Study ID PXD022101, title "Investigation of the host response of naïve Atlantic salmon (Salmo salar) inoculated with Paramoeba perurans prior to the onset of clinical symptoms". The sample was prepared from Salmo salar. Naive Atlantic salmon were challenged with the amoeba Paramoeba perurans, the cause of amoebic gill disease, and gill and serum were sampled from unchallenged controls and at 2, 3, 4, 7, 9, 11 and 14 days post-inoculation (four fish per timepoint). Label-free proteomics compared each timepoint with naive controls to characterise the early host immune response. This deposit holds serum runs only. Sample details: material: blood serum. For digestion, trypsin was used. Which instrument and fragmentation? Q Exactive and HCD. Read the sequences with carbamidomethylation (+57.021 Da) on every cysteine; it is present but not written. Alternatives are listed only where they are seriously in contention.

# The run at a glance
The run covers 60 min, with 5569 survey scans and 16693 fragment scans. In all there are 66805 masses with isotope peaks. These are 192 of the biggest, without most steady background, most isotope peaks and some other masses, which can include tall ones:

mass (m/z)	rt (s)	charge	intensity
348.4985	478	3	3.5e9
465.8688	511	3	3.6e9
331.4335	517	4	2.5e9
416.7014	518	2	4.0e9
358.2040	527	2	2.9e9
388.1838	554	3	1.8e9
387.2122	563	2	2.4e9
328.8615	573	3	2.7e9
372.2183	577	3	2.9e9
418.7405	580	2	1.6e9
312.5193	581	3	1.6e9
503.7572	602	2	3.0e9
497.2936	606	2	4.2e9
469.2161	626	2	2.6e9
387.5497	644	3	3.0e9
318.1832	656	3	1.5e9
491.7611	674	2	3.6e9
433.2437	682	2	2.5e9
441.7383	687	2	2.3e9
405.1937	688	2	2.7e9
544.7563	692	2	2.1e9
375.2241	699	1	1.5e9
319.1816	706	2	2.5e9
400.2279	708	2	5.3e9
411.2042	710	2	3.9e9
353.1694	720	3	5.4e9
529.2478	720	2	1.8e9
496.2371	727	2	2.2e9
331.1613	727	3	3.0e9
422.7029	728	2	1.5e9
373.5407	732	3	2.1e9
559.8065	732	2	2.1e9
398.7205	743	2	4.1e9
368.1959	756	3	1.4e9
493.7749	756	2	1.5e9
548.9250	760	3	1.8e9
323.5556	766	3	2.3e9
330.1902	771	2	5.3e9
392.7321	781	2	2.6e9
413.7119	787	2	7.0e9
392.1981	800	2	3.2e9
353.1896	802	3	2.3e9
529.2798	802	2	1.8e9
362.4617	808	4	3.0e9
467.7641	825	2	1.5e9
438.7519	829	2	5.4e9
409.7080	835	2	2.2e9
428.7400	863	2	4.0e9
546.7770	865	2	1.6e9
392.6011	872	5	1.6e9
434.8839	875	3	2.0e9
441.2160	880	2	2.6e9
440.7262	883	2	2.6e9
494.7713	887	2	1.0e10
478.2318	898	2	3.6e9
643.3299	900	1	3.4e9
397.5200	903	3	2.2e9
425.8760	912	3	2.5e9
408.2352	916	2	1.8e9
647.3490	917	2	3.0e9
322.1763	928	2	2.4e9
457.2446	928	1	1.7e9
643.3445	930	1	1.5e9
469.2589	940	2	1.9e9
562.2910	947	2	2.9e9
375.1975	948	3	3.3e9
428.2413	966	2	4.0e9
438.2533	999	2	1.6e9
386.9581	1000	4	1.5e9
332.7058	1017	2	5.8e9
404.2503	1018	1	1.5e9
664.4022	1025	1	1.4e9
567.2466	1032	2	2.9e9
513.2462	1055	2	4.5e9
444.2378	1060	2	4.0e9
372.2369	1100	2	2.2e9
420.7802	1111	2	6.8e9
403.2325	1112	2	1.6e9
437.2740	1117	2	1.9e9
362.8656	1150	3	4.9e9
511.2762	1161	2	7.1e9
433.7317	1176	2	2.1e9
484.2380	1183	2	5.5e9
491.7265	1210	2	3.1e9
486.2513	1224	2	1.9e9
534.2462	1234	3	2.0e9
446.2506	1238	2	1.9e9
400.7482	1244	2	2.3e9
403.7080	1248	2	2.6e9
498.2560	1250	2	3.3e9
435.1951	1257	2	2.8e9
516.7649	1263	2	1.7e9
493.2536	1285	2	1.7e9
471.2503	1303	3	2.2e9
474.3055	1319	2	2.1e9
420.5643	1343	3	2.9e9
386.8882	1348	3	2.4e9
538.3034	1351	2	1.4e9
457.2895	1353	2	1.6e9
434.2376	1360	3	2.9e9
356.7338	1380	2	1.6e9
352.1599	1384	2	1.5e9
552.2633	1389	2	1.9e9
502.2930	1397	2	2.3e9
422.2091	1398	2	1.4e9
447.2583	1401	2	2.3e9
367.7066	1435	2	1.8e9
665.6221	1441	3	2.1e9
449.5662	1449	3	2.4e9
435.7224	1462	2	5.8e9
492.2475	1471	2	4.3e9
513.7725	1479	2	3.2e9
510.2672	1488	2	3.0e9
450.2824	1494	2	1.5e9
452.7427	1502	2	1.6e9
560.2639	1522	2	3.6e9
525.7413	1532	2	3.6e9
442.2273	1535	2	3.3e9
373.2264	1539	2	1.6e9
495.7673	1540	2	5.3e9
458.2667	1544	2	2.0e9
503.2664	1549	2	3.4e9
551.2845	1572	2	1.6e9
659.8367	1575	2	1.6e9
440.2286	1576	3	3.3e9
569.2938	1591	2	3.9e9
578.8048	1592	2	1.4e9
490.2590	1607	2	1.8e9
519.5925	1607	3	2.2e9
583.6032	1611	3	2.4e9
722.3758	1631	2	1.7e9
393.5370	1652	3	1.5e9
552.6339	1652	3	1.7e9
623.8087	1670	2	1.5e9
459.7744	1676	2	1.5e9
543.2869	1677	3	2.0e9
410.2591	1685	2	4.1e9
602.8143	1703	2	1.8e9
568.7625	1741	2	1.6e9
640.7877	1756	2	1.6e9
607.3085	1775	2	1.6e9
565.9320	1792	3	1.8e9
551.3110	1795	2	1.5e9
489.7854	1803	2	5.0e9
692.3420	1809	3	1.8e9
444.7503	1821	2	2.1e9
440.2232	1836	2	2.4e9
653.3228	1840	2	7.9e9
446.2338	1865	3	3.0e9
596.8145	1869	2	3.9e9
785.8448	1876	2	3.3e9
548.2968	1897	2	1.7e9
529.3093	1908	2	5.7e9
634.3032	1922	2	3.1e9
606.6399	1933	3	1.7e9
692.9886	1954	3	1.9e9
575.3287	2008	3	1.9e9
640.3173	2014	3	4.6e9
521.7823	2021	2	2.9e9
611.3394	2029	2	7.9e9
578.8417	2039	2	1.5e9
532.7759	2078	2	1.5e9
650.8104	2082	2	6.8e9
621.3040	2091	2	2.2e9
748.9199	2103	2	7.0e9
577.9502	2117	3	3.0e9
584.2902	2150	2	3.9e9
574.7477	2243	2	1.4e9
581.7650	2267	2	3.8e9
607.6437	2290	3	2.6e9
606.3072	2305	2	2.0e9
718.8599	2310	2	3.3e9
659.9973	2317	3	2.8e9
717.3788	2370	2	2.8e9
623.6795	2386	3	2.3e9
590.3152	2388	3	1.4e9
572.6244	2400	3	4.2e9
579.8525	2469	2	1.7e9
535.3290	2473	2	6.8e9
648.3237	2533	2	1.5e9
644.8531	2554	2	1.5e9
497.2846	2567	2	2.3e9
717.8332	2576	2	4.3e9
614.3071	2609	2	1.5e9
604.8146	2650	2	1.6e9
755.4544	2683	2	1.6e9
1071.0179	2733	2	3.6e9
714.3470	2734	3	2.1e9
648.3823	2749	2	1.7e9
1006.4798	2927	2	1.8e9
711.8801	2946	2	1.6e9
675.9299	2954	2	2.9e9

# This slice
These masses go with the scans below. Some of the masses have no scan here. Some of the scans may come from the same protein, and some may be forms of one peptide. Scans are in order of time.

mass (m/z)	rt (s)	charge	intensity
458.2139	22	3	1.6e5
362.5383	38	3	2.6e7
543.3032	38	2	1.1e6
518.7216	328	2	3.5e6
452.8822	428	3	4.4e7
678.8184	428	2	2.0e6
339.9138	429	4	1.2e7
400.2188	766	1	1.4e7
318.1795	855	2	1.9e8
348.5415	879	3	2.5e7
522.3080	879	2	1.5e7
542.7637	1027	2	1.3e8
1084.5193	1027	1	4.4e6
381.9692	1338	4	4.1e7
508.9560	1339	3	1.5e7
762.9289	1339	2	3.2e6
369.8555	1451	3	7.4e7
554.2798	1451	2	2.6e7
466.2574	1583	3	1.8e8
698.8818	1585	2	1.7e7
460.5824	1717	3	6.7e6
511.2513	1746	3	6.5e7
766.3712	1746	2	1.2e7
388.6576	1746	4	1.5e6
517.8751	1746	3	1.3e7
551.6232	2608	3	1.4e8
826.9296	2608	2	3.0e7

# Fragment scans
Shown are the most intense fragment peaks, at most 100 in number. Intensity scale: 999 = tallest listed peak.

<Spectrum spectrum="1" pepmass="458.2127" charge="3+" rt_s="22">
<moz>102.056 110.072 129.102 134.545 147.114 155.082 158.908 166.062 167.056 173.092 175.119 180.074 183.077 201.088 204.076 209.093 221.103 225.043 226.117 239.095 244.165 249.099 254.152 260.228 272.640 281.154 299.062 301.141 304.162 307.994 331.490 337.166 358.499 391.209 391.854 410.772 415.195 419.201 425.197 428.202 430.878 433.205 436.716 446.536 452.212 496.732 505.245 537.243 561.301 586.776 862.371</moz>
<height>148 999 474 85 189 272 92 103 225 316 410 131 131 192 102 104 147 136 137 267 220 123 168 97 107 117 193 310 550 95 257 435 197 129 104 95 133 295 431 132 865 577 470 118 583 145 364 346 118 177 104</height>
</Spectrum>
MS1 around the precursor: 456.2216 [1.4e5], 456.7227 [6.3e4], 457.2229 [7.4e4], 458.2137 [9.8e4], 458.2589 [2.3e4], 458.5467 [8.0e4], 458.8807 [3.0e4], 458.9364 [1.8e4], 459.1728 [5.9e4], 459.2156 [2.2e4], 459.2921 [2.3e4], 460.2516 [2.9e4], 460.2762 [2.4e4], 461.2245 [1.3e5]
Peak assignments: 175.119 [y1 +R], 304.162 [y2 +E], 433.205 [y3 +E], 561.301 [y4 +K], 281.154 [y4(2+)], 537.243 [y8(2+)], 358.499 [y8(3+)], 586.776 [y9(2+) +V], 201.088 [b2 +EA], 415.195 [y3-H2O], 272.640 [y4-NH3(2+)], 505.245 [y8-CH4SO(2+)], 183.077 [b2-H2O], 419.201 [b4-H2O], 102.056 [a1], 173.092 [a2], 452.212 [p-H2O(3+)], 110.072 [H immonium]
Best hit: EAVHM(ox)NNKEER
ID confidence: 99%

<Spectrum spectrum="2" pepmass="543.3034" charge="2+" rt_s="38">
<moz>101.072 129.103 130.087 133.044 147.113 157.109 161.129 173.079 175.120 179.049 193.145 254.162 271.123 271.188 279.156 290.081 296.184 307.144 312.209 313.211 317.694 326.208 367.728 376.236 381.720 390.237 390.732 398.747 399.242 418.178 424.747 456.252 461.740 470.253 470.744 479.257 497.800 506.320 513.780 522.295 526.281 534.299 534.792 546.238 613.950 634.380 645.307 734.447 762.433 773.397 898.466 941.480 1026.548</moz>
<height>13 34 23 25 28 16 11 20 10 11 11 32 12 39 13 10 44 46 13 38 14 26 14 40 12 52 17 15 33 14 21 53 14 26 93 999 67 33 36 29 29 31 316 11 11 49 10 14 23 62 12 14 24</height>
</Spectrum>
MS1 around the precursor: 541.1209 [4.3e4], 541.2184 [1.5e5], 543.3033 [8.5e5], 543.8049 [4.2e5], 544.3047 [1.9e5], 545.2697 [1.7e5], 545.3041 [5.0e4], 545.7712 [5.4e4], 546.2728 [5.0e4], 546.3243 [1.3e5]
Peak assignments: 147.113 [y1 +K], 307.144 [y2 +C], 773.397 [y6], 313.211 [b2 +RR], 326.208 [b5(2+) +PLQ], 390.237 [b6(2+) +Q], 470.253 [b7(2+) +C], 129.103 [y1-H2O], 130.087 [y1-NH3], 418.178 [y3-NH3], 546.238 [y4-NH3], 296.184 [b2-NH3], 506.320 [b4-NH3], 634.380 [b5-NH3], 317.694 [b5-NH3(2+)], 762.433 [b6-NH3], 381.720 [b6-NH3(2+)], 461.740 [b7-NH3(2+)], 534.299 [p-H2O(2+)], 534.792 [p-NH3(2+)], 101.072 [Q immonium], 133.044 [C(cam) immonium]
Best hit: RRPLQQCK
ID confidence: 90%

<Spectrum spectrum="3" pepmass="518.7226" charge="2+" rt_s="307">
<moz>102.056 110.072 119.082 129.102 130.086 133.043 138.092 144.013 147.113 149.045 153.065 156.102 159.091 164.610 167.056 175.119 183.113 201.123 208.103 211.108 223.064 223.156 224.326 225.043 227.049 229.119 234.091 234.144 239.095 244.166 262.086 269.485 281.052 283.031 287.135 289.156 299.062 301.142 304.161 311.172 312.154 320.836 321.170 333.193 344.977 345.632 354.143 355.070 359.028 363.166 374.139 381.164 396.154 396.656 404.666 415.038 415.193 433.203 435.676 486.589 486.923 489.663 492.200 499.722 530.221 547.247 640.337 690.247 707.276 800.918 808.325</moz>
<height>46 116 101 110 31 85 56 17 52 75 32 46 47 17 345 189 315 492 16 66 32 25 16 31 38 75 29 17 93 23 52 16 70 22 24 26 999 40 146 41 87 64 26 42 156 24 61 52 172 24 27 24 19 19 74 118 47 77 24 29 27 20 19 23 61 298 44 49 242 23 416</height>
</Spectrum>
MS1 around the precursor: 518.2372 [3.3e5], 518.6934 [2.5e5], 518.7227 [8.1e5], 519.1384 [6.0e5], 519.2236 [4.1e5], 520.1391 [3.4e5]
Peak assignments: 175.119 [y1 +R], 304.161 [y2 +E], 433.203 [y3 +E], 547.247 [y4 +N], 707.276 [y5 +C], 354.143 [y5(2+)], 808.325 [y6 +T], 404.666 [y6(2+)], 229.119 [b2 +EV], 287.135 [y2-NH3], 415.193 [y3-H2O], 530.221 [y4-NH3], 690.247 [y5-NH3], 345.632 [y5-NH3(2+)], 396.154 [y6-NH3(2+)], 211.108 [b2-H2O], 312.154 [b3-H2O], 102.056 [a1], 201.123 [a2], 133.043 [C(cam) immonium], 396.656 [y6-NH3(2+) M+1]
Best hit: EVTCNEER
ID confidence: 99%

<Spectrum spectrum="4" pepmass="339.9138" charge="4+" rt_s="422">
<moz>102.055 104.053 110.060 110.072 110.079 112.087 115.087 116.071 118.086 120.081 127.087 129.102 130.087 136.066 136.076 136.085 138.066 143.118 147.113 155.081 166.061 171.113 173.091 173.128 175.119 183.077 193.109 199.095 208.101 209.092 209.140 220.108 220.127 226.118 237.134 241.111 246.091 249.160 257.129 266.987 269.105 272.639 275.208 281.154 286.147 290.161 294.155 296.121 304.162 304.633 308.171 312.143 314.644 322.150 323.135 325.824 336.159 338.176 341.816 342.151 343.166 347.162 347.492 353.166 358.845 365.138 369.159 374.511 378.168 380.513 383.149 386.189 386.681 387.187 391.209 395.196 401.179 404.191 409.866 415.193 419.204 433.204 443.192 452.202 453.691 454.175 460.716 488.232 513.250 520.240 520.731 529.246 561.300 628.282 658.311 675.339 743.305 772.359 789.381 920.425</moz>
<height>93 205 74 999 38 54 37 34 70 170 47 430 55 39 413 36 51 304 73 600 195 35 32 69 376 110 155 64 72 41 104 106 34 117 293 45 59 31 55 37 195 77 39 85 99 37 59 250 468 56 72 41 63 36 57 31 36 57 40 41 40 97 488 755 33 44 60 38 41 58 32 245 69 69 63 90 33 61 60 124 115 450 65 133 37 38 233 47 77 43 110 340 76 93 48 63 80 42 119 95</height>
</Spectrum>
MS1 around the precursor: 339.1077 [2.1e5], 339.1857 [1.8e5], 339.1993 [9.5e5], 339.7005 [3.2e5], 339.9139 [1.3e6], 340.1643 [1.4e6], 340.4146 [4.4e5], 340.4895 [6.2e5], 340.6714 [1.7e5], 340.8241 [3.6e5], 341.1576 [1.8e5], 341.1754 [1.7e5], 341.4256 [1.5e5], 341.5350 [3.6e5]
Compared with scan 1, the neutral mass is about 15.99 Da lighter. Recurring here: that scan's y1, y2, y3, y4 and y4(2+). Shifted by that mass, divided by the ion's charge: that scan's y8(2+) to 529.246, y8(3+) to 353.166.
Peak assignments: 175.119 [y1 +R], 304.162 [y2 +E], 433.204 [y3 +E], 561.300 [y4 +K], 281.154 [y4(2+)], 675.339 [y5 +N], 338.176 [y5(2+)], 789.381 [y6 +N], 395.196 [y6(2+)], 920.425 [y7 +M], 460.716 [y7(2+)], 529.246 [y8(2+) +H], 353.166 [y8(3+)], 386.189 [y9(3+) +V], 409.866 [y10(3+) +A], 415.193 [y3-H2O], 208.101 [y3-H2O(2+)], 272.639 [y4-NH3(2+)], 658.311 [y5-NH3], 772.359 [y6-NH3], 386.681 [y6-NH3(2+)], 452.202 [y7-NH3(2+)], 520.240 [y8-H2O(2+)], 520.731 [y8-NH3(2+)], 183.077 [b2-H2O], 419.204 [b4-H2O], 102.055 [a1], 173.091 [a2], 143.118 [int. AV-CO], 171.113 [int. AV], 209.140 [int. VH-CO], 237.134 [int. VH], 241.111 [int. HM-CO], 246.091 [int. MN], 269.105 [int. HM], 308.171 [int. AVH], 383.149 [int. HMN], 387.187 [int. KEE], 488.232 [int. MNNK], 104.053 [M immonium], 110.072 [H immonium], 112.087 [R-NH3 immonium]
Best hit: EAVHMNNKEER
ID confidence: 99%

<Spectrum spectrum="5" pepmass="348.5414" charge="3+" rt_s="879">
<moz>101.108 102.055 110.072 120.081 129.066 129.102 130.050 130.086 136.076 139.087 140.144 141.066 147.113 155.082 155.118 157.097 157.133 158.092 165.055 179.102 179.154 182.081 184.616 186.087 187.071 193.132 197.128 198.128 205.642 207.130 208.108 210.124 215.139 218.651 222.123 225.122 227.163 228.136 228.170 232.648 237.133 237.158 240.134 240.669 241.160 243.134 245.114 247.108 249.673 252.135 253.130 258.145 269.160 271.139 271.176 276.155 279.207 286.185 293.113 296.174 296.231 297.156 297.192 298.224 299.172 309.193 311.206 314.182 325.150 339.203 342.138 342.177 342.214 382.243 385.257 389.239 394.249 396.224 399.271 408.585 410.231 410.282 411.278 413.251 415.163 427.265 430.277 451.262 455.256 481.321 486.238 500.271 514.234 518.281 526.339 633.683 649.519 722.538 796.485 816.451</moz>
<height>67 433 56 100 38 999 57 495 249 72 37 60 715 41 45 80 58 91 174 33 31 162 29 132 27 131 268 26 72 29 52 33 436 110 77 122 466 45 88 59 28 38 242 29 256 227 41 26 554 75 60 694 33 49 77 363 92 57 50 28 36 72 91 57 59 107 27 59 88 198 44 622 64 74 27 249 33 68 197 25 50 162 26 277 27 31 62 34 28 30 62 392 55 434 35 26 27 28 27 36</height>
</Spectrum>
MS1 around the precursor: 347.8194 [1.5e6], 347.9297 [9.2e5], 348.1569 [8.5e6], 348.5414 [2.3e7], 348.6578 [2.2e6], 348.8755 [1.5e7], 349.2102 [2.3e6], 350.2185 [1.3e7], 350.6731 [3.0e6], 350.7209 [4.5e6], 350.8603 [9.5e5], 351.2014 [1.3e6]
Peak assignments: 147.113 [y1 +K], 276.155 [y2 +E], 389.239 [y3 +L], 518.281 [y4 +E], 816.451 [y7 +NAI], 228.170 [b2 +VK], 342.214 [b3 +N], 413.251 [b4 +A], 207.130 [b4(2+)], 526.339 [b5 +I], 129.102 [y1-H2O], 130.086 [y1-NH3], 258.145 [y2-H2O], 500.271 [y4-H2O], 396.224 [b4-NH3], 385.257 [a4], 299.172 [int. NAI], 314.182 [int. KNA], 427.265 [int. KNAI], 101.108 [K immonium], 102.055 [E immonium]
Best hit: VKNAIELEK
ID confidence: 99%

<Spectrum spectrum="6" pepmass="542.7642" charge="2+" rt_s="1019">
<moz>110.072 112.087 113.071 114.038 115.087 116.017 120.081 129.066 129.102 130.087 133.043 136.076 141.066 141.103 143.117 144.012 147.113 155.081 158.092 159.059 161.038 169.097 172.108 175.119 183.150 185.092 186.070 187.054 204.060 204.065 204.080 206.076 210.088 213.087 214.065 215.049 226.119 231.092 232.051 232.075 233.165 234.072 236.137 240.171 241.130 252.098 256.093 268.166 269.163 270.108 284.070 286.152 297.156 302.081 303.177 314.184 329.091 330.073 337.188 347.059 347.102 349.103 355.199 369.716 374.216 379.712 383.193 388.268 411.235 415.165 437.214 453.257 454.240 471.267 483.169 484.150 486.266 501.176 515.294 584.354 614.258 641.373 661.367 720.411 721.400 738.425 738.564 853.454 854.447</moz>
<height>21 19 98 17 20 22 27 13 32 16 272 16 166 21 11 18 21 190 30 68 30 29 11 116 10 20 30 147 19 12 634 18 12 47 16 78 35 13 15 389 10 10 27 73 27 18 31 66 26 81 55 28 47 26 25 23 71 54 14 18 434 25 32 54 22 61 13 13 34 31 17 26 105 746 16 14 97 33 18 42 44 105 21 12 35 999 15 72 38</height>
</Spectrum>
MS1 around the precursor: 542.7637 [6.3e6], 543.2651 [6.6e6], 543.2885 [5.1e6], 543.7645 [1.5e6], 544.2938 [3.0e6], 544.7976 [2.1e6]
Peak assignments: 175.119 [y1 +R], 303.177 [y3 +GA], 374.216 [y4 +A], 471.267 [y5 +P], 236.137 [y5(2+)], 584.354 [y6 +I], 641.373 [y7 +G], 738.425 [y8 +P], 369.716 [y8(2+)], 853.454 [y9 +D], 232.075 [b2 +CA], 347.102 [b3 +D], 501.176 [b5 +PG], 614.258 [b6 +I], 158.092 [y1-NH3], 286.152 [y3-NH3], 454.240 [y5-NH3], 721.400 [y8-NH3], 214.065 [b2-H2O], 329.091 [b3-H2O], 483.169 [b5-H2O], 133.043 [a1], 204.080 [a2], 129.066 [int. AG], 141.103 [int. PA-CO], 155.081 [int. PG], 169.097 [int. PA], 185.092 [int. DP-CO], 213.087 [int. DP], 226.119 [int. PAG], 268.166 [int. PGI], 270.108 [int. DPG], 297.156 [int. PAGA], 383.193 [int. DPGI], 112.087 [R-NH3 immonium]
Best hit: CADPGIPAGAR
ID confidence: 99%

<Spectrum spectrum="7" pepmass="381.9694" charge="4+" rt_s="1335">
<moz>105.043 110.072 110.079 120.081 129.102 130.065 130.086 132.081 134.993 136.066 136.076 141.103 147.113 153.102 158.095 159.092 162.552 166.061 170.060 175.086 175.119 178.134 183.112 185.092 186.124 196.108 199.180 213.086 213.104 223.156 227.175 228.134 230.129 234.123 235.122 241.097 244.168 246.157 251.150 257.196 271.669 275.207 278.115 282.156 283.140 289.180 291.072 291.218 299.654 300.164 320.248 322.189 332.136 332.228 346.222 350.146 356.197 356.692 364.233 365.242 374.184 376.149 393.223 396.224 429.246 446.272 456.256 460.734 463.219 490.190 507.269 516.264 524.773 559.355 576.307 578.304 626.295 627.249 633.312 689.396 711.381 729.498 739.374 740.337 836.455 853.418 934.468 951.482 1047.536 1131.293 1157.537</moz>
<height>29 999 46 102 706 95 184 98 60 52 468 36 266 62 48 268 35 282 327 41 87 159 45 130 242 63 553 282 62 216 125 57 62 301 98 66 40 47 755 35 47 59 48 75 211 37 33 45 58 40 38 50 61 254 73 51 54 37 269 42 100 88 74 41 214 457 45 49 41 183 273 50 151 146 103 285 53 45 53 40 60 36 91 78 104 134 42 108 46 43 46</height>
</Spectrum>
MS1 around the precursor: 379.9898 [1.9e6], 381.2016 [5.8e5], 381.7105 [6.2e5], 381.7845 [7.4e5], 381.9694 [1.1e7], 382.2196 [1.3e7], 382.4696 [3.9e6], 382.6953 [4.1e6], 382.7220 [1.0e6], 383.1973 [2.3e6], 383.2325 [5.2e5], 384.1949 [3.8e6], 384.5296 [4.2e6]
Peak assignments: 147.113 [y1 +K], 275.207 [y2 +K], 332.228 [y3 +G], 446.272 [y4 +N], 559.355 [y5 +I], 836.455 [y7 +YN], 951.482 [y8 +D], 524.773 [y9(2+) +P], 227.175 [b2 +II], 689.396 [b6], 129.102 [y1-H2O], 130.086 [y1-NH3], 257.196 [y2-H2O], 429.246 [y4-NH3], 271.669 [y5-NH3(2+)], 934.468 [y8-NH3], 516.264 [y9-NH3(2+)], 199.180 [a2], 300.164 [int. NGK], 350.146 [int. HPD], 364.233 [int. ILH], 376.149 [int. PDY], 490.190 [int. PDYN], 110.072 [H immonium], 136.076 [Y immonium]
Best hit: IILHPDYNINGKK
ID confidence: 99%

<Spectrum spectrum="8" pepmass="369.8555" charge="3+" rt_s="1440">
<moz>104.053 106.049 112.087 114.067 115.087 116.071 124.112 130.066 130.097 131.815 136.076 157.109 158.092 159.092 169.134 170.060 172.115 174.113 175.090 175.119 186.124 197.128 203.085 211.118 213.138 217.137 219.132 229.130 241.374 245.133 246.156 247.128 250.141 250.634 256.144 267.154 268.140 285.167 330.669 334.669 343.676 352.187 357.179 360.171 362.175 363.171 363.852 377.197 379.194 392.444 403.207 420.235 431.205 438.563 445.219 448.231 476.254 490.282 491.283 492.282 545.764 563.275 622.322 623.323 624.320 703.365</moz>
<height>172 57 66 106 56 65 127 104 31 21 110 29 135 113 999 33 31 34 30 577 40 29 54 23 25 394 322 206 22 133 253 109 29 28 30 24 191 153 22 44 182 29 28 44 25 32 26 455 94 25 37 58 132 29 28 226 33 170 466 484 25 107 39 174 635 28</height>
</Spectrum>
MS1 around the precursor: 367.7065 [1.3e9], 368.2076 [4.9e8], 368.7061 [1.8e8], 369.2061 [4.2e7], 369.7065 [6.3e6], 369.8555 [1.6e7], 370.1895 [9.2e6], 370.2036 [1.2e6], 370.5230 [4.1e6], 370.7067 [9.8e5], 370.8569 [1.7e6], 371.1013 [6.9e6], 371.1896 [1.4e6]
Peak assignments: 175.119 [y1 +R], 246.156 [y2 +A], 377.197 [y3 +M], 563.275 [y4 +W], 330.669 [y5(2+) +P], 285.167 [b2 +QR], 448.231 [b3 +Y], 157.109 [y1-H2O], 158.092 [y1-NH3], 229.130 [y2-NH3], 360.171 [y3-NH3], 267.154 [b2-H2O], 268.140 [b2-NH3], 431.205 [b3-NH3], 357.179 [b5-H2O(2+)], 420.235 [a3], 363.852 [p-H2O(3+)], 104.053 [M immonium], 112.087 [R-NH3 immonium], 136.076 [Y immonium], 159.092 [W immonium]
Best hit: QRYPWMAR
ID confidence: 99%

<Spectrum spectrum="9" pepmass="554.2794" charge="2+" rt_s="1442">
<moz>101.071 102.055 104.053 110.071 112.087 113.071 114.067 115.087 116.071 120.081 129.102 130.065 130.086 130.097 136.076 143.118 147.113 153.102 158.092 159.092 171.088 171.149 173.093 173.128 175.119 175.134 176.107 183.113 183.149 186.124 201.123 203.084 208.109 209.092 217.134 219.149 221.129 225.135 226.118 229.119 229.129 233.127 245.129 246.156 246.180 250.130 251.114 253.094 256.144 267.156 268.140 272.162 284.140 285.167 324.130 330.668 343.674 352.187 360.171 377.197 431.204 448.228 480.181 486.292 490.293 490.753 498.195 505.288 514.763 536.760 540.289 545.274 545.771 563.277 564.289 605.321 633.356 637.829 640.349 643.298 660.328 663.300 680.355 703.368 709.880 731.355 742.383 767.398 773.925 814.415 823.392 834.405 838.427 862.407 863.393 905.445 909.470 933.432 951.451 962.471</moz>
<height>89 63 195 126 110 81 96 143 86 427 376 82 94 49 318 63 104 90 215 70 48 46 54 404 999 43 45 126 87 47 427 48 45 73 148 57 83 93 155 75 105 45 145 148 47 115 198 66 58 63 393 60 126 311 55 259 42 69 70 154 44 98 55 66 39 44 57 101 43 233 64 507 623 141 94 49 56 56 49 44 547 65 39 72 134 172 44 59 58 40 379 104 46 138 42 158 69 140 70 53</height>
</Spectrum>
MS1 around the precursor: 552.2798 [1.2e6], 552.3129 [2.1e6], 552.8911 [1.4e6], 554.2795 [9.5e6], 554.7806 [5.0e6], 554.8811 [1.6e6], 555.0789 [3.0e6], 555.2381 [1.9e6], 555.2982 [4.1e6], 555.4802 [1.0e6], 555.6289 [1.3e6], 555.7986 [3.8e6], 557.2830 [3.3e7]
Same neutral mass as scan 8, in a different charge state and at about the same time. Recurring here: scan 8's b2, b3, y1, y2, y3, y4 and y5(2+).
Peak assignments: 175.119 [y1 +R], 246.156 [y2 +A], 377.197 [y3 +M], 563.277 [y4 +W], 660.328 [y5 +P], 330.668 [y5(2+)], 823.392 [y6 +Y], 285.167 [b2 +QR], 448.228 [b3 +Y], 731.355 [b5 +PW], 862.407 [b6 +M], 933.432 [b7 +A], 158.092 [y1-NH3], 229.129 [y2-NH3], 360.171 [y3-NH3], 643.298 [y5-NH3], 962.471 [y7-NH3], 267.156 [b2-H2O], 268.140 [b2-NH3], 431.204 [b3-NH3], 101.071 [a1], 703.368 [a5], 834.405 [a6], 905.445 [a7], 545.771 [p-NH3(2+)], 203.084 [int. MA], 256.144 [int. PW-CO], 284.140 [int. PW], 104.053 [M immonium], 112.087 [R-NH3 immonium], 136.076 [Y immonium], 159.092 [W immonium]
Best hit: QRYPWMAR
ID confidence: 99%

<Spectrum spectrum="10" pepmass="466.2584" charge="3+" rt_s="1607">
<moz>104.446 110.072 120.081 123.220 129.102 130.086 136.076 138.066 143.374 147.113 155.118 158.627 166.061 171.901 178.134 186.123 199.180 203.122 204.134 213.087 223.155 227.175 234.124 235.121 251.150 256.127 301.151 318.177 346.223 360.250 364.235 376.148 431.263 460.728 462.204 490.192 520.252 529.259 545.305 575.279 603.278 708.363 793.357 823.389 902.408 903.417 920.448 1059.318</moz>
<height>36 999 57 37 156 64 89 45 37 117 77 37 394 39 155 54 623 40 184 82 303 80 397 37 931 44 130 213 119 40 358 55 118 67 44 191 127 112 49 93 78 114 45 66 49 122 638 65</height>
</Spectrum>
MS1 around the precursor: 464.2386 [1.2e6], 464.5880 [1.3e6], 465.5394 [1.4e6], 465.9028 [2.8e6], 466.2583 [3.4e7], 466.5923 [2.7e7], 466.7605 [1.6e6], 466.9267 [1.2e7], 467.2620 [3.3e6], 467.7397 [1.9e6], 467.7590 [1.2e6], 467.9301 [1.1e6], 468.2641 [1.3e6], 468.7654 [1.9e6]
Relative to scan 7, this peptide measures about 128.10 Da lighter. The peaks in common include that scan's b2 and y1. Moved by the same mass: scan 7's y3 to 204.134 (y2 here), y4 to 318.177 (y3 here), y5 to 431.263 (y4 here), y7 to 708.363 (y6 here), y8 to 823.389 (y7 here).
Peak assignments: 147.113 [y1 +K], 204.134 [y2 +G], 318.177 [y3 +N], 431.263 [y4 +I], 545.305 [y5 +N], 708.363 [y6 +Y], 823.389 [y7 +D], 920.448 [y8 +P], 460.728 [y8(2+)], 529.259 [y9(2+) +H], 227.175 [b2 +II], 129.102 [y1-H2O], 130.086 [y1-NH3], 186.123 [y2-H2O], 301.151 [y3-NH3], 903.417 [y8-NH3], 520.252 [y9-H2O(2+)], 199.180 [a2], 213.087 [int. PD], 223.155 [int. LH-CO], 251.150 [int. LH], 364.235 [int. ILH], 376.148 [int. PDY], 490.192 [int. PDYN], 603.278 [int. PDYNI], 110.072 [H immonium], 136.076 [Y immonium]
Best hit: IILHPDYNINGK
ID confidence: 99%

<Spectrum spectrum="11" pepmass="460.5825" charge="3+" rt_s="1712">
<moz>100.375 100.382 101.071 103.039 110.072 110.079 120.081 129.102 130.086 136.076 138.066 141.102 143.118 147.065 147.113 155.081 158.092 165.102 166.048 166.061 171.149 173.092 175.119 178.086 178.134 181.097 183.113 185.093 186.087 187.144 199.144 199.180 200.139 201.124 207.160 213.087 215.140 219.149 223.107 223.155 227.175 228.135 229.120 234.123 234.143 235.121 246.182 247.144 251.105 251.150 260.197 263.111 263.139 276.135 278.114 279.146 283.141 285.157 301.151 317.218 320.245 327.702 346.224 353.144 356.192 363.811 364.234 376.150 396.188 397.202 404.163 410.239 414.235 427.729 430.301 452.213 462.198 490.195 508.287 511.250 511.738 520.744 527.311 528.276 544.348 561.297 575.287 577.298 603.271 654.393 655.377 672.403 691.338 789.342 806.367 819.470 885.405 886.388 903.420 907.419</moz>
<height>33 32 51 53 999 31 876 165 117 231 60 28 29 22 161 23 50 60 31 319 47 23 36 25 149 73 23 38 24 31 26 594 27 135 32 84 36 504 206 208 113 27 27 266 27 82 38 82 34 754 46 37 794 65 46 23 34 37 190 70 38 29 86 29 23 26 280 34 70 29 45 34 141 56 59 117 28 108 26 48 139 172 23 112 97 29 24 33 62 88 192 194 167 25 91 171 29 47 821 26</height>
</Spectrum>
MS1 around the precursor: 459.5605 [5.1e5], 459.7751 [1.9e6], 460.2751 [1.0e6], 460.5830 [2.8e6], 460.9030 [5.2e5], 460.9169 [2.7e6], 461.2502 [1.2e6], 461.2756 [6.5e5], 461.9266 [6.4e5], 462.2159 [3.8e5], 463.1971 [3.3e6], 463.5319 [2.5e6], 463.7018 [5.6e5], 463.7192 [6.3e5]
Relative to scan 10, this peptide measures about 17.03 Da lighter. The peaks in common include that scan's b2 and y1. Shifted by that mass: scan 10's y3 to 301.151, y4 to 414.235, y5 to 528.276, y6 to 691.338, y7 to 806.367.
Peak assignments: 147.113 [y1 +K], 301.151 [y3 +N(-nh3)G], 414.235 [y4 +I], 528.276 [y5 +N], 691.338 [y6 +Y], 806.367 [y7 +D], 903.420 [y8 +P], 452.213 [y8(2+)], 520.744 [y9(2+) +H], 227.175 [b2 +II], 129.102 [y1-H2O], 130.086 [y1-NH3], 283.141 [y3-H2O], 511.250 [y5-NH3], 789.342 [y7-NH3], 885.405 [y8-H2O], 886.388 [y8-NH3], 511.738 [y9-H2O(2+)], 199.180 [a2], 364.234 [int. ILH], 376.150 [int. PDY], 490.195 [int. PDYN], 110.072 [H immonium], 136.076 [Y immonium]
Best hit: IILHPDYNIN(-nh3)GK
ID confidence: 75%

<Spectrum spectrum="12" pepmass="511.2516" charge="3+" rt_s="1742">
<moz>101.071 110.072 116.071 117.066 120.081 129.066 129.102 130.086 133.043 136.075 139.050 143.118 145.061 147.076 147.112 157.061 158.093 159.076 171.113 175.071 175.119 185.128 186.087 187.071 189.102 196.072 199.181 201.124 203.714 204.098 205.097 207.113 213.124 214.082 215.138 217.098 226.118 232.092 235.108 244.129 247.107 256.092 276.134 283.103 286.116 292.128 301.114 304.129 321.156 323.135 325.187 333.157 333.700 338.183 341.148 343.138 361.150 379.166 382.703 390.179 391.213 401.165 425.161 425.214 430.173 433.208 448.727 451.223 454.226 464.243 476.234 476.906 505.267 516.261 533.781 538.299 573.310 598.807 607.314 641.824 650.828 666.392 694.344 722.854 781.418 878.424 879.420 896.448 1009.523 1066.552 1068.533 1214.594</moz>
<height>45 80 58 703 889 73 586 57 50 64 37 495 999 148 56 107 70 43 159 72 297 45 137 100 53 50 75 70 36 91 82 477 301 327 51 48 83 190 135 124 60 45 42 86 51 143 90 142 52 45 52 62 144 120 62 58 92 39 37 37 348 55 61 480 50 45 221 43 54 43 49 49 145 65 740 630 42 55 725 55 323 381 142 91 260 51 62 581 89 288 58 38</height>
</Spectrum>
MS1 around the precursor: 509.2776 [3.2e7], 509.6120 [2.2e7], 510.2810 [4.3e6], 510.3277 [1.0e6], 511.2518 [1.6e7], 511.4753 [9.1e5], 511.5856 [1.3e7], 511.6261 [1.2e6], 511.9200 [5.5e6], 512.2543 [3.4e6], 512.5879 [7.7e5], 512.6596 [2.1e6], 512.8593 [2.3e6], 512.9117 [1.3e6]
Peak assignments: 175.119 [y1 +R], 338.183 [y2 +Y], 425.214 [y3 +S], 538.299 [y4 +L], 666.392 [y5 +K], 333.700 [y5(2+)], 781.418 [y6 +D], 391.213 [y6(2+)], 896.448 [y7 +D], 448.727 [y7(2+)], 1009.523 [y8 +I], 505.267 [y8(2+)], 1066.552 [y9 +G], 533.781 [y9(2+)], 607.314 [y10(2+) +F], 650.828 [y11(2+) +S], 694.344 [y12(2+) +S], 722.854 [y13(2+) +G], 145.061 [b2 +SG], 232.092 [b3 +S], 158.093 [y1-NH3], 321.156 [y2-NH3], 325.187 [y5-NH3(2+)], 382.703 [y6-NH3(2+)], 879.420 [y7-NH3], 598.807 [y10-NH3(2+)], 641.824 [y11-H2O(2+)], 214.082 [b3-H2O], 301.114 [b4-H2O], 117.066 [a2], 204.098 [a3], 143.118 [int. GI-CO], 147.076 [int. SS-CO], 157.061 [int. SS-H2O], 171.113 [int. GI], 175.071 [int. SS], 201.124 [int. LS], 205.097 [int. FG], 207.113 [int. SF-CO], 217.098 [int. SF-H2O], 235.108 [int. SF], 244.129 [int. DK], 292.128 [int. SFG], 401.165 [int. GIDD], 433.208 [int. FGID], 120.081 [F immonium], 136.075 [Y immonium]
Best hit: SGSSFGIDDKLSYR
ID confidence: 98%

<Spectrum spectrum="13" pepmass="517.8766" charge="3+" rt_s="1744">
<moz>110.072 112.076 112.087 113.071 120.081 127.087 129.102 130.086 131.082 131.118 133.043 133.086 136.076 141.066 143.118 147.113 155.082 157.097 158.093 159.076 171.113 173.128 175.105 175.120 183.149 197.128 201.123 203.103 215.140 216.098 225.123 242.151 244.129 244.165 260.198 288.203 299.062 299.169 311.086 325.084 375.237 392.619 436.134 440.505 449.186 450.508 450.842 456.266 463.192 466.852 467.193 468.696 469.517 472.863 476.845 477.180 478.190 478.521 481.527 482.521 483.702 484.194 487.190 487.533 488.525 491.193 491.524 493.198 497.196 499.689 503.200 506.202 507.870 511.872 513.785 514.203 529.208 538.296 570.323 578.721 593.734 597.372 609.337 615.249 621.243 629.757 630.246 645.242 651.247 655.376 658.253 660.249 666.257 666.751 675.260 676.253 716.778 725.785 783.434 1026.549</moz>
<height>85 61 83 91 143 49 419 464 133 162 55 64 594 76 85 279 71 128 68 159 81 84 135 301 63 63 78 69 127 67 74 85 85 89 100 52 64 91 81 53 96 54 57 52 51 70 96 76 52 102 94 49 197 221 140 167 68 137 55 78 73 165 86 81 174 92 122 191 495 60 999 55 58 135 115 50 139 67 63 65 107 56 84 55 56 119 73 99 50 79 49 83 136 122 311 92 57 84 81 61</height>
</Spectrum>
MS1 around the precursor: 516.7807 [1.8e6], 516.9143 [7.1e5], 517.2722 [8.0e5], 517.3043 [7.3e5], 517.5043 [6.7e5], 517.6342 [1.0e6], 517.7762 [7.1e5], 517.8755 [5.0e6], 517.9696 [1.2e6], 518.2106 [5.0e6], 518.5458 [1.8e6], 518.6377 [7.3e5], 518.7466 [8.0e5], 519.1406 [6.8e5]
Peak assignments: 175.120 [y1 +R], 288.203 [y2 +L], 375.237 [y3 +S], 538.296 [y4 +Y], 609.337 [y5 +A], 593.734 [y9(2+)], 675.260 [y10(2+) +Y], 725.785 [y11(2+) +T], 484.194 [y11(3+)], 203.103 [b2 +TT], 158.093 [y1-NH3], 666.257 [y10-H2O(2+)], 666.751 [y10-NH3(2+)], 716.778 [y11-H2O(2+)], 175.105 [a2], 511.872 [p-H2O(3+)], 112.087 [R-NH3 immonium], 133.043 [C(cam) immonium], 136.076 [Y immonium]
Best hit: TTYECYSAYSLR with a potassium ion in place of a proton (+37.956 Da); the site is not settled
ID confidence: 90%

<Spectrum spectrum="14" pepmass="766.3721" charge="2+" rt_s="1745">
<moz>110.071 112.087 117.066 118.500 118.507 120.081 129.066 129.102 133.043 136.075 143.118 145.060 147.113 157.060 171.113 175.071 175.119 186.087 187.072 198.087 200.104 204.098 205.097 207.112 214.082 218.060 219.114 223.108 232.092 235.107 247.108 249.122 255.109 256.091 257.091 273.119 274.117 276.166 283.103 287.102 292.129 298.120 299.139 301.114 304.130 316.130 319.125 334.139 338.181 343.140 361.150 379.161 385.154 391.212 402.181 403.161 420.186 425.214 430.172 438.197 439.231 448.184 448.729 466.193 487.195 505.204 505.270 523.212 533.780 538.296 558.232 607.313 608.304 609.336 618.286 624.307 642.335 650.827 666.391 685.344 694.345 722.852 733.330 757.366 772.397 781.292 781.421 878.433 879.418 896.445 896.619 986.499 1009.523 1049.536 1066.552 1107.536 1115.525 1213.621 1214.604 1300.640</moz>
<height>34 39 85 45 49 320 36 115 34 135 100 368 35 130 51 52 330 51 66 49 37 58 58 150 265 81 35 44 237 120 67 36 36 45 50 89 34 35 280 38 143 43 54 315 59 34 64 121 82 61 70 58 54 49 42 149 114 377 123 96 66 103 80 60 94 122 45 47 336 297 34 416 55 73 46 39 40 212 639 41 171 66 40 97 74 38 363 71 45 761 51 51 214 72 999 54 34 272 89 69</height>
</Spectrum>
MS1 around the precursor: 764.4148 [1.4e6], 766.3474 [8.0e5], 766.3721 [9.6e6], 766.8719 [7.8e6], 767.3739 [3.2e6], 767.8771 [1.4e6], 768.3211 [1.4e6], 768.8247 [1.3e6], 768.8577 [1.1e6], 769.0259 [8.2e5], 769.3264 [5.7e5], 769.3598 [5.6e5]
Same neutral mass as scan 12, in a different charge state and at about the same time. Recurring here: that scan's y8, y8(2+), y9, y9(2+), y10(2+), y11(2+), y12(2+) and y13(2+).
Peak assignments: 175.119 [y1 +R], 338.181 [y2 +Y], 425.214 [y3 +S], 538.296 [y4 +L], 666.391 [y5 +K], 781.421 [y6 +D], 896.445 [y7 +D], 448.729 [y7(2+)], 1009.523 [y8 +I], 505.270 [y8(2+)], 1066.552 [y9 +G], 533.780 [y9(2+)], 1213.621 [y10 +F], 607.313 [y10(2+)], 1300.640 [y11 +S], 650.827 [y11(2+)], 694.345 [y12(2+) +S], 722.852 [y13(2+) +G], 145.060 [b2 +SG], 232.092 [b3 +S], 319.125 [b4 +S], 466.193 [b5 +F], 523.212 [b6 +G], 1107.536 [b11], 878.433 [y7-H2O], 879.418 [y7-NH3], 1049.536 [y9-NH3], 685.344 [y12-H2O(2+)], 214.082 [b3-H2O], 301.114 [b4-H2O], 448.184 [b5-H2O], 505.204 [b6-H2O], 618.286 [b7-H2O], 117.066 [a2], 204.098 [a3], 438.197 [a5], 757.366 [p-H2O(2+)], 143.118 [int. GI-CO], 157.060 [int. SS-H2O], 171.113 [int. GI], 175.071 [int. SS], 205.097 [int. FG], 207.112 [int. SF-CO], 235.107 [int. SF], 274.117 [int. SFG-H2O], 292.129 [int. SFG], 379.161 [int. GSSF], 112.087 [R-NH3 immonium], 120.081 [F immonium], 136.075 [Y immonium]
Best hit: SGSSFGIDDKLSYR
ID confidence: 90%
Close rivals: SGSSFGIDDKVTYR, probability 5%
The fragments do not clearly separate these candidates.

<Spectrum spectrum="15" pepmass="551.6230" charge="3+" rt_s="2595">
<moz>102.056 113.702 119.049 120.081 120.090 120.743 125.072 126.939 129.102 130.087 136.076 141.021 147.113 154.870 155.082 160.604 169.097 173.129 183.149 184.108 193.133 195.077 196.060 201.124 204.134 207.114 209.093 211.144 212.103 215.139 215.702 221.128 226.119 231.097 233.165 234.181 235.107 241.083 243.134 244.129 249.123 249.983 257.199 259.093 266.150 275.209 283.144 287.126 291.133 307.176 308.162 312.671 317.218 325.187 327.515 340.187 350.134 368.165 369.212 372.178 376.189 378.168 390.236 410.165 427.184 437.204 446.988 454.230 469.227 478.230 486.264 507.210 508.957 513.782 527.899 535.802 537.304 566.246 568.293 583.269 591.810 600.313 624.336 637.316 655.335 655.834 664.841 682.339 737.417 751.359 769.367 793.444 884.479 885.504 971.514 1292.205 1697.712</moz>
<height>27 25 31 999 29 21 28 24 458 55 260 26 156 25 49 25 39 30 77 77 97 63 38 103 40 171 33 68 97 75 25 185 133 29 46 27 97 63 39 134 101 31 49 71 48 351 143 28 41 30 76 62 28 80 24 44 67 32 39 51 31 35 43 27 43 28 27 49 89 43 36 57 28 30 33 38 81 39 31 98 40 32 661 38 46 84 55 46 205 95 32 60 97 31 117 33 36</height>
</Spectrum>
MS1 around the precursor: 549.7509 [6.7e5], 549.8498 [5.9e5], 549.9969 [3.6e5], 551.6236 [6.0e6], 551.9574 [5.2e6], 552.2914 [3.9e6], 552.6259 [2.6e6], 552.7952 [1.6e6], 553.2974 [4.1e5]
Peak assignments: 147.113 [y1 +K], 275.209 [y2 +K], 390.236 [y3 +D], 537.304 [y4 +F], 624.336 [y5 +S], 312.671 [y5(2+)], 737.417 [y6 +I], 369.212 [y6(2+)], 884.479 [y7 +F], 971.514 [y8 +S], 486.264 [y8(2+)], 535.802 [y9(2+) +V], 600.313 [y10(2+) +E], 664.841 [y11(2+) +E], 212.103 [b2 +NP], 325.187 [b3 +L], 454.230 [b4 +E], 583.269 [b5 +E], 682.339 [b6 +V], 769.367 [b7 +S], 129.102 [y1-H2O], 130.087 [y1-NH3], 257.199 [y2-H2O], 591.810 [y10-NH3(2+)], 655.834 [y11-H2O(2+)], 195.077 [b2-NH3], 307.176 [b3-H2O], 308.162 [b3-NH3], 437.204 [b4-NH3], 566.246 [b5-NH3], 751.359 [b7-H2O], 184.108 [a2], 173.129 [int. IS-CO], 183.149 [int. PL-CO], 201.124 [int. IS], 207.114 [int. SF-CO], 211.144 [int. PL], 215.139 [int. LE-CO], 231.097 [int. EE-CO], 235.107 [int. SF], 241.083 [int. EE-H2O], 243.134 [int. LE], 244.129 [int. DK], 259.093 [int. EE], 340.187 [int. PLE], 350.134 [int. SFD], 372.178 [int. LEE], 469.227 [int. PLEE], 478.230 [int. SFDK], 655.335 [int. PLEEVS], 102.056 [E immonium], 120.081 [F immonium]
Best hit: NPLEEVSFISFDKK
ID confidence: 99%

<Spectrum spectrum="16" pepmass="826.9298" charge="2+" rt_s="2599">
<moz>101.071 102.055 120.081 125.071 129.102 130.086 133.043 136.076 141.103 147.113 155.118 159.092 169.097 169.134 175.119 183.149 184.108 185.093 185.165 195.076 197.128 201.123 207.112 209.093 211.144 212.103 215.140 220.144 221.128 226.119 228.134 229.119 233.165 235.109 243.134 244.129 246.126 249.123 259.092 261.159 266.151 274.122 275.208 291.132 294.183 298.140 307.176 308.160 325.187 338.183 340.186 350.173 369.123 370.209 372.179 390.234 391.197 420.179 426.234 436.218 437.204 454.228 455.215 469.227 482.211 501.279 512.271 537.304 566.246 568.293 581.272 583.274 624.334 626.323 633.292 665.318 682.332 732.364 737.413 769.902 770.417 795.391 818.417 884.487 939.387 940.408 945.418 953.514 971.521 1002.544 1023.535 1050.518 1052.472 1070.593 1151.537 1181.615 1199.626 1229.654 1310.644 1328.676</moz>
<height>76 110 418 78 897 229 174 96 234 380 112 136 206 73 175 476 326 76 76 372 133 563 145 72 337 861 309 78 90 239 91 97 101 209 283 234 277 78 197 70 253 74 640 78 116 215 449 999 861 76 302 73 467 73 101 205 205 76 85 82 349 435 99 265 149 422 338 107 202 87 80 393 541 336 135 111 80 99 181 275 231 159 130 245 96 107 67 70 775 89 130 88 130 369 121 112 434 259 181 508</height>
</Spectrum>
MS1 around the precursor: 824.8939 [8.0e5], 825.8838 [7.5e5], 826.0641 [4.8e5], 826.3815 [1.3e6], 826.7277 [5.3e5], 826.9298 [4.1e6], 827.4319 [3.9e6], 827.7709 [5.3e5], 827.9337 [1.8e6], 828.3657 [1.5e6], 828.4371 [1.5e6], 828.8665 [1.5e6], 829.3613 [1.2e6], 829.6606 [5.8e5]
Same neutral mass as scan 15, in a different charge state and at about the same time. Shared peaks include scan 15's y1, y2, y3, y4, y5, y6, y7 and y8.
Peak assignments: 147.113 [y1 +K], 275.208 [y2 +K], 390.234 [y3 +D], 537.304 [y4 +F], 624.334 [y5 +S], 737.413 [y6 +I], 884.487 [y7 +F], 971.521 [y8 +S], 1070.593 [y9 +V], 1199.626 [y10 +E], 1328.676 [y11 +E], 769.902 [y13(2+) +PL], 212.103 [b2 +NP], 325.187 [b3 +L], 454.228 [b4 +E], 583.274 [b5 +E], 129.102 [y1-H2O], 130.086 [y1-NH3], 953.514 [y8-H2O], 1181.615 [y10-H2O], 195.076 [b2-NH3], 307.176 [b3-H2O], 308.160 [b3-NH3], 436.218 [b4-H2O], 437.204 [b4-NH3], 566.246 [b5-NH3], 665.318 [b6-NH3], 184.108 [a2], 426.234 [a4], 818.417 [p-NH3(2+)], 183.149 [int. PL-CO], 201.123 [int. IS], 207.112 [int. SF-CO], 211.144 [int. PL], 215.140 [int. LE-CO], 229.119 [int. EV], 233.165 [int. FI-CO], 235.109 [int. SF], 243.134 [int. LE], 244.129 [int. DK], 259.092 [int. EE], 261.159 [int. FI], 340.186 [int. PLE], 372.179 [int. LEE], 391.197 [int. FDK], 469.227 [int. PLEE], 102.055 [E immonium], 120.081 [F immonium]
Best hit: NPLEEVSFISFDKK
ID confidence: 99%

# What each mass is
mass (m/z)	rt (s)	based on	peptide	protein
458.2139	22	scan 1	EAVHM(ox)NNKEER	C3/C5 convertase (A0A1S3L2E5)
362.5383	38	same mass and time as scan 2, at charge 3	RRPLQQCK	C3/C5 convertase (A0A1S3L2E5)
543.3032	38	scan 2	RRPLQQCK	C3/C5 convertase (A0A1S3L2E5)
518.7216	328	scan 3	EVTCNEER	C3/C5 convertase (A0A1S3L2E5)
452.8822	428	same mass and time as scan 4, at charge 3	EAVHMNNKEER	C3/C5 convertase (A0A1S3L2E5)
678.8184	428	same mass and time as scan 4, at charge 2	EAVHMNNKEER	C3/C5 convertase (A0A1S3L2E5)
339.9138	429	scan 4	EAVHMNNKEER	C3/C5 convertase (A0A1S3L2E5)
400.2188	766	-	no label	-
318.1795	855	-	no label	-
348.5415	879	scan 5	VKNAIELEK	C3/C5 convertase (A0A1S3L2E5)
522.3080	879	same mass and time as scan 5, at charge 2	VKNAIELEK	C3/C5 convertase (A0A1S3L2E5)
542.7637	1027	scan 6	CADPGIPAGAR	C3/C5 convertase (A0A1S3L2E5)
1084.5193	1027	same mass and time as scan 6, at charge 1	CADPGIPAGAR	C3/C5 convertase (A0A1S3L2E5)
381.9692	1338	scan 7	IILHPDYNINGKK	C3/C5 convertase (A0A1S3L2E5)
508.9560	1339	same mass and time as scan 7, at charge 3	IILHPDYNINGKK	C3/C5 convertase (A0A1S3L2E5)
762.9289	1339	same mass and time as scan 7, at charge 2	IILHPDYNINGKK	C3/C5 convertase (A0A1S3L2E5)
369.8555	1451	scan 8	QRYPWMAR	C3/C5 convertase (A0A1S3L2E5)
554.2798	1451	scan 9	QRYPWMAR	C3/C5 convertase (A0A1S3L2E5)
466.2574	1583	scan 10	IILHPDYNINGK	C3/C5 convertase (A0A1S3L2E5)
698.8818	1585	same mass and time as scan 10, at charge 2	IILHPDYNINGK	C3/C5 convertase (A0A1S3L2E5)
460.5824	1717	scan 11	IILHPDYNIN(-nh3)GK (uncertain)	C3/C5 convertase (A0A1S3L2E5), if the peptide is right
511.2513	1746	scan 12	SGSSFGIDDKLSYR	C3/C5 convertase (A0A1S3L2E5)
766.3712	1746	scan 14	SGSSFGIDDKLSYR	C3/C5 convertase (A0A1S3L2E5)
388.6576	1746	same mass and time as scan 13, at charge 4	TTYECYSAYSLR with a potassium ion in place of a proton (+37.956 Da); the site is not settled	C3/C5 convertase (A0A1S3L2E5)
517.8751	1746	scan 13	TTYECYSAYSLR and a potassium ion in place of a proton (+37.956 Da), position not fixed by the fragments	C3/C5 convertase (A0A1S3L2E5)
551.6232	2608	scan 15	NPLEEVSFISFDKK	C3/C5 convertase (A0A1S3L2E5)
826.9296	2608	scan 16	NPLEEVSFISFDKK	C3/C5 convertase (A0A1S3L2E5)

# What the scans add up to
- Scans 1, 2, 3, 4, 5, 6, 7, 8, 9, 10, 12, 13, 14, 15 and 16: 11 peptides of C3/C5 convertase (LOC106563698, A0A1S3L2E5). These scans cover residues 27-34, 84-91, 119-130, 160-170, 172-185, 401-411, 447-455, 486-493, 548-560 and 621-634 of its 773 residues. Scan 11 may belong here too.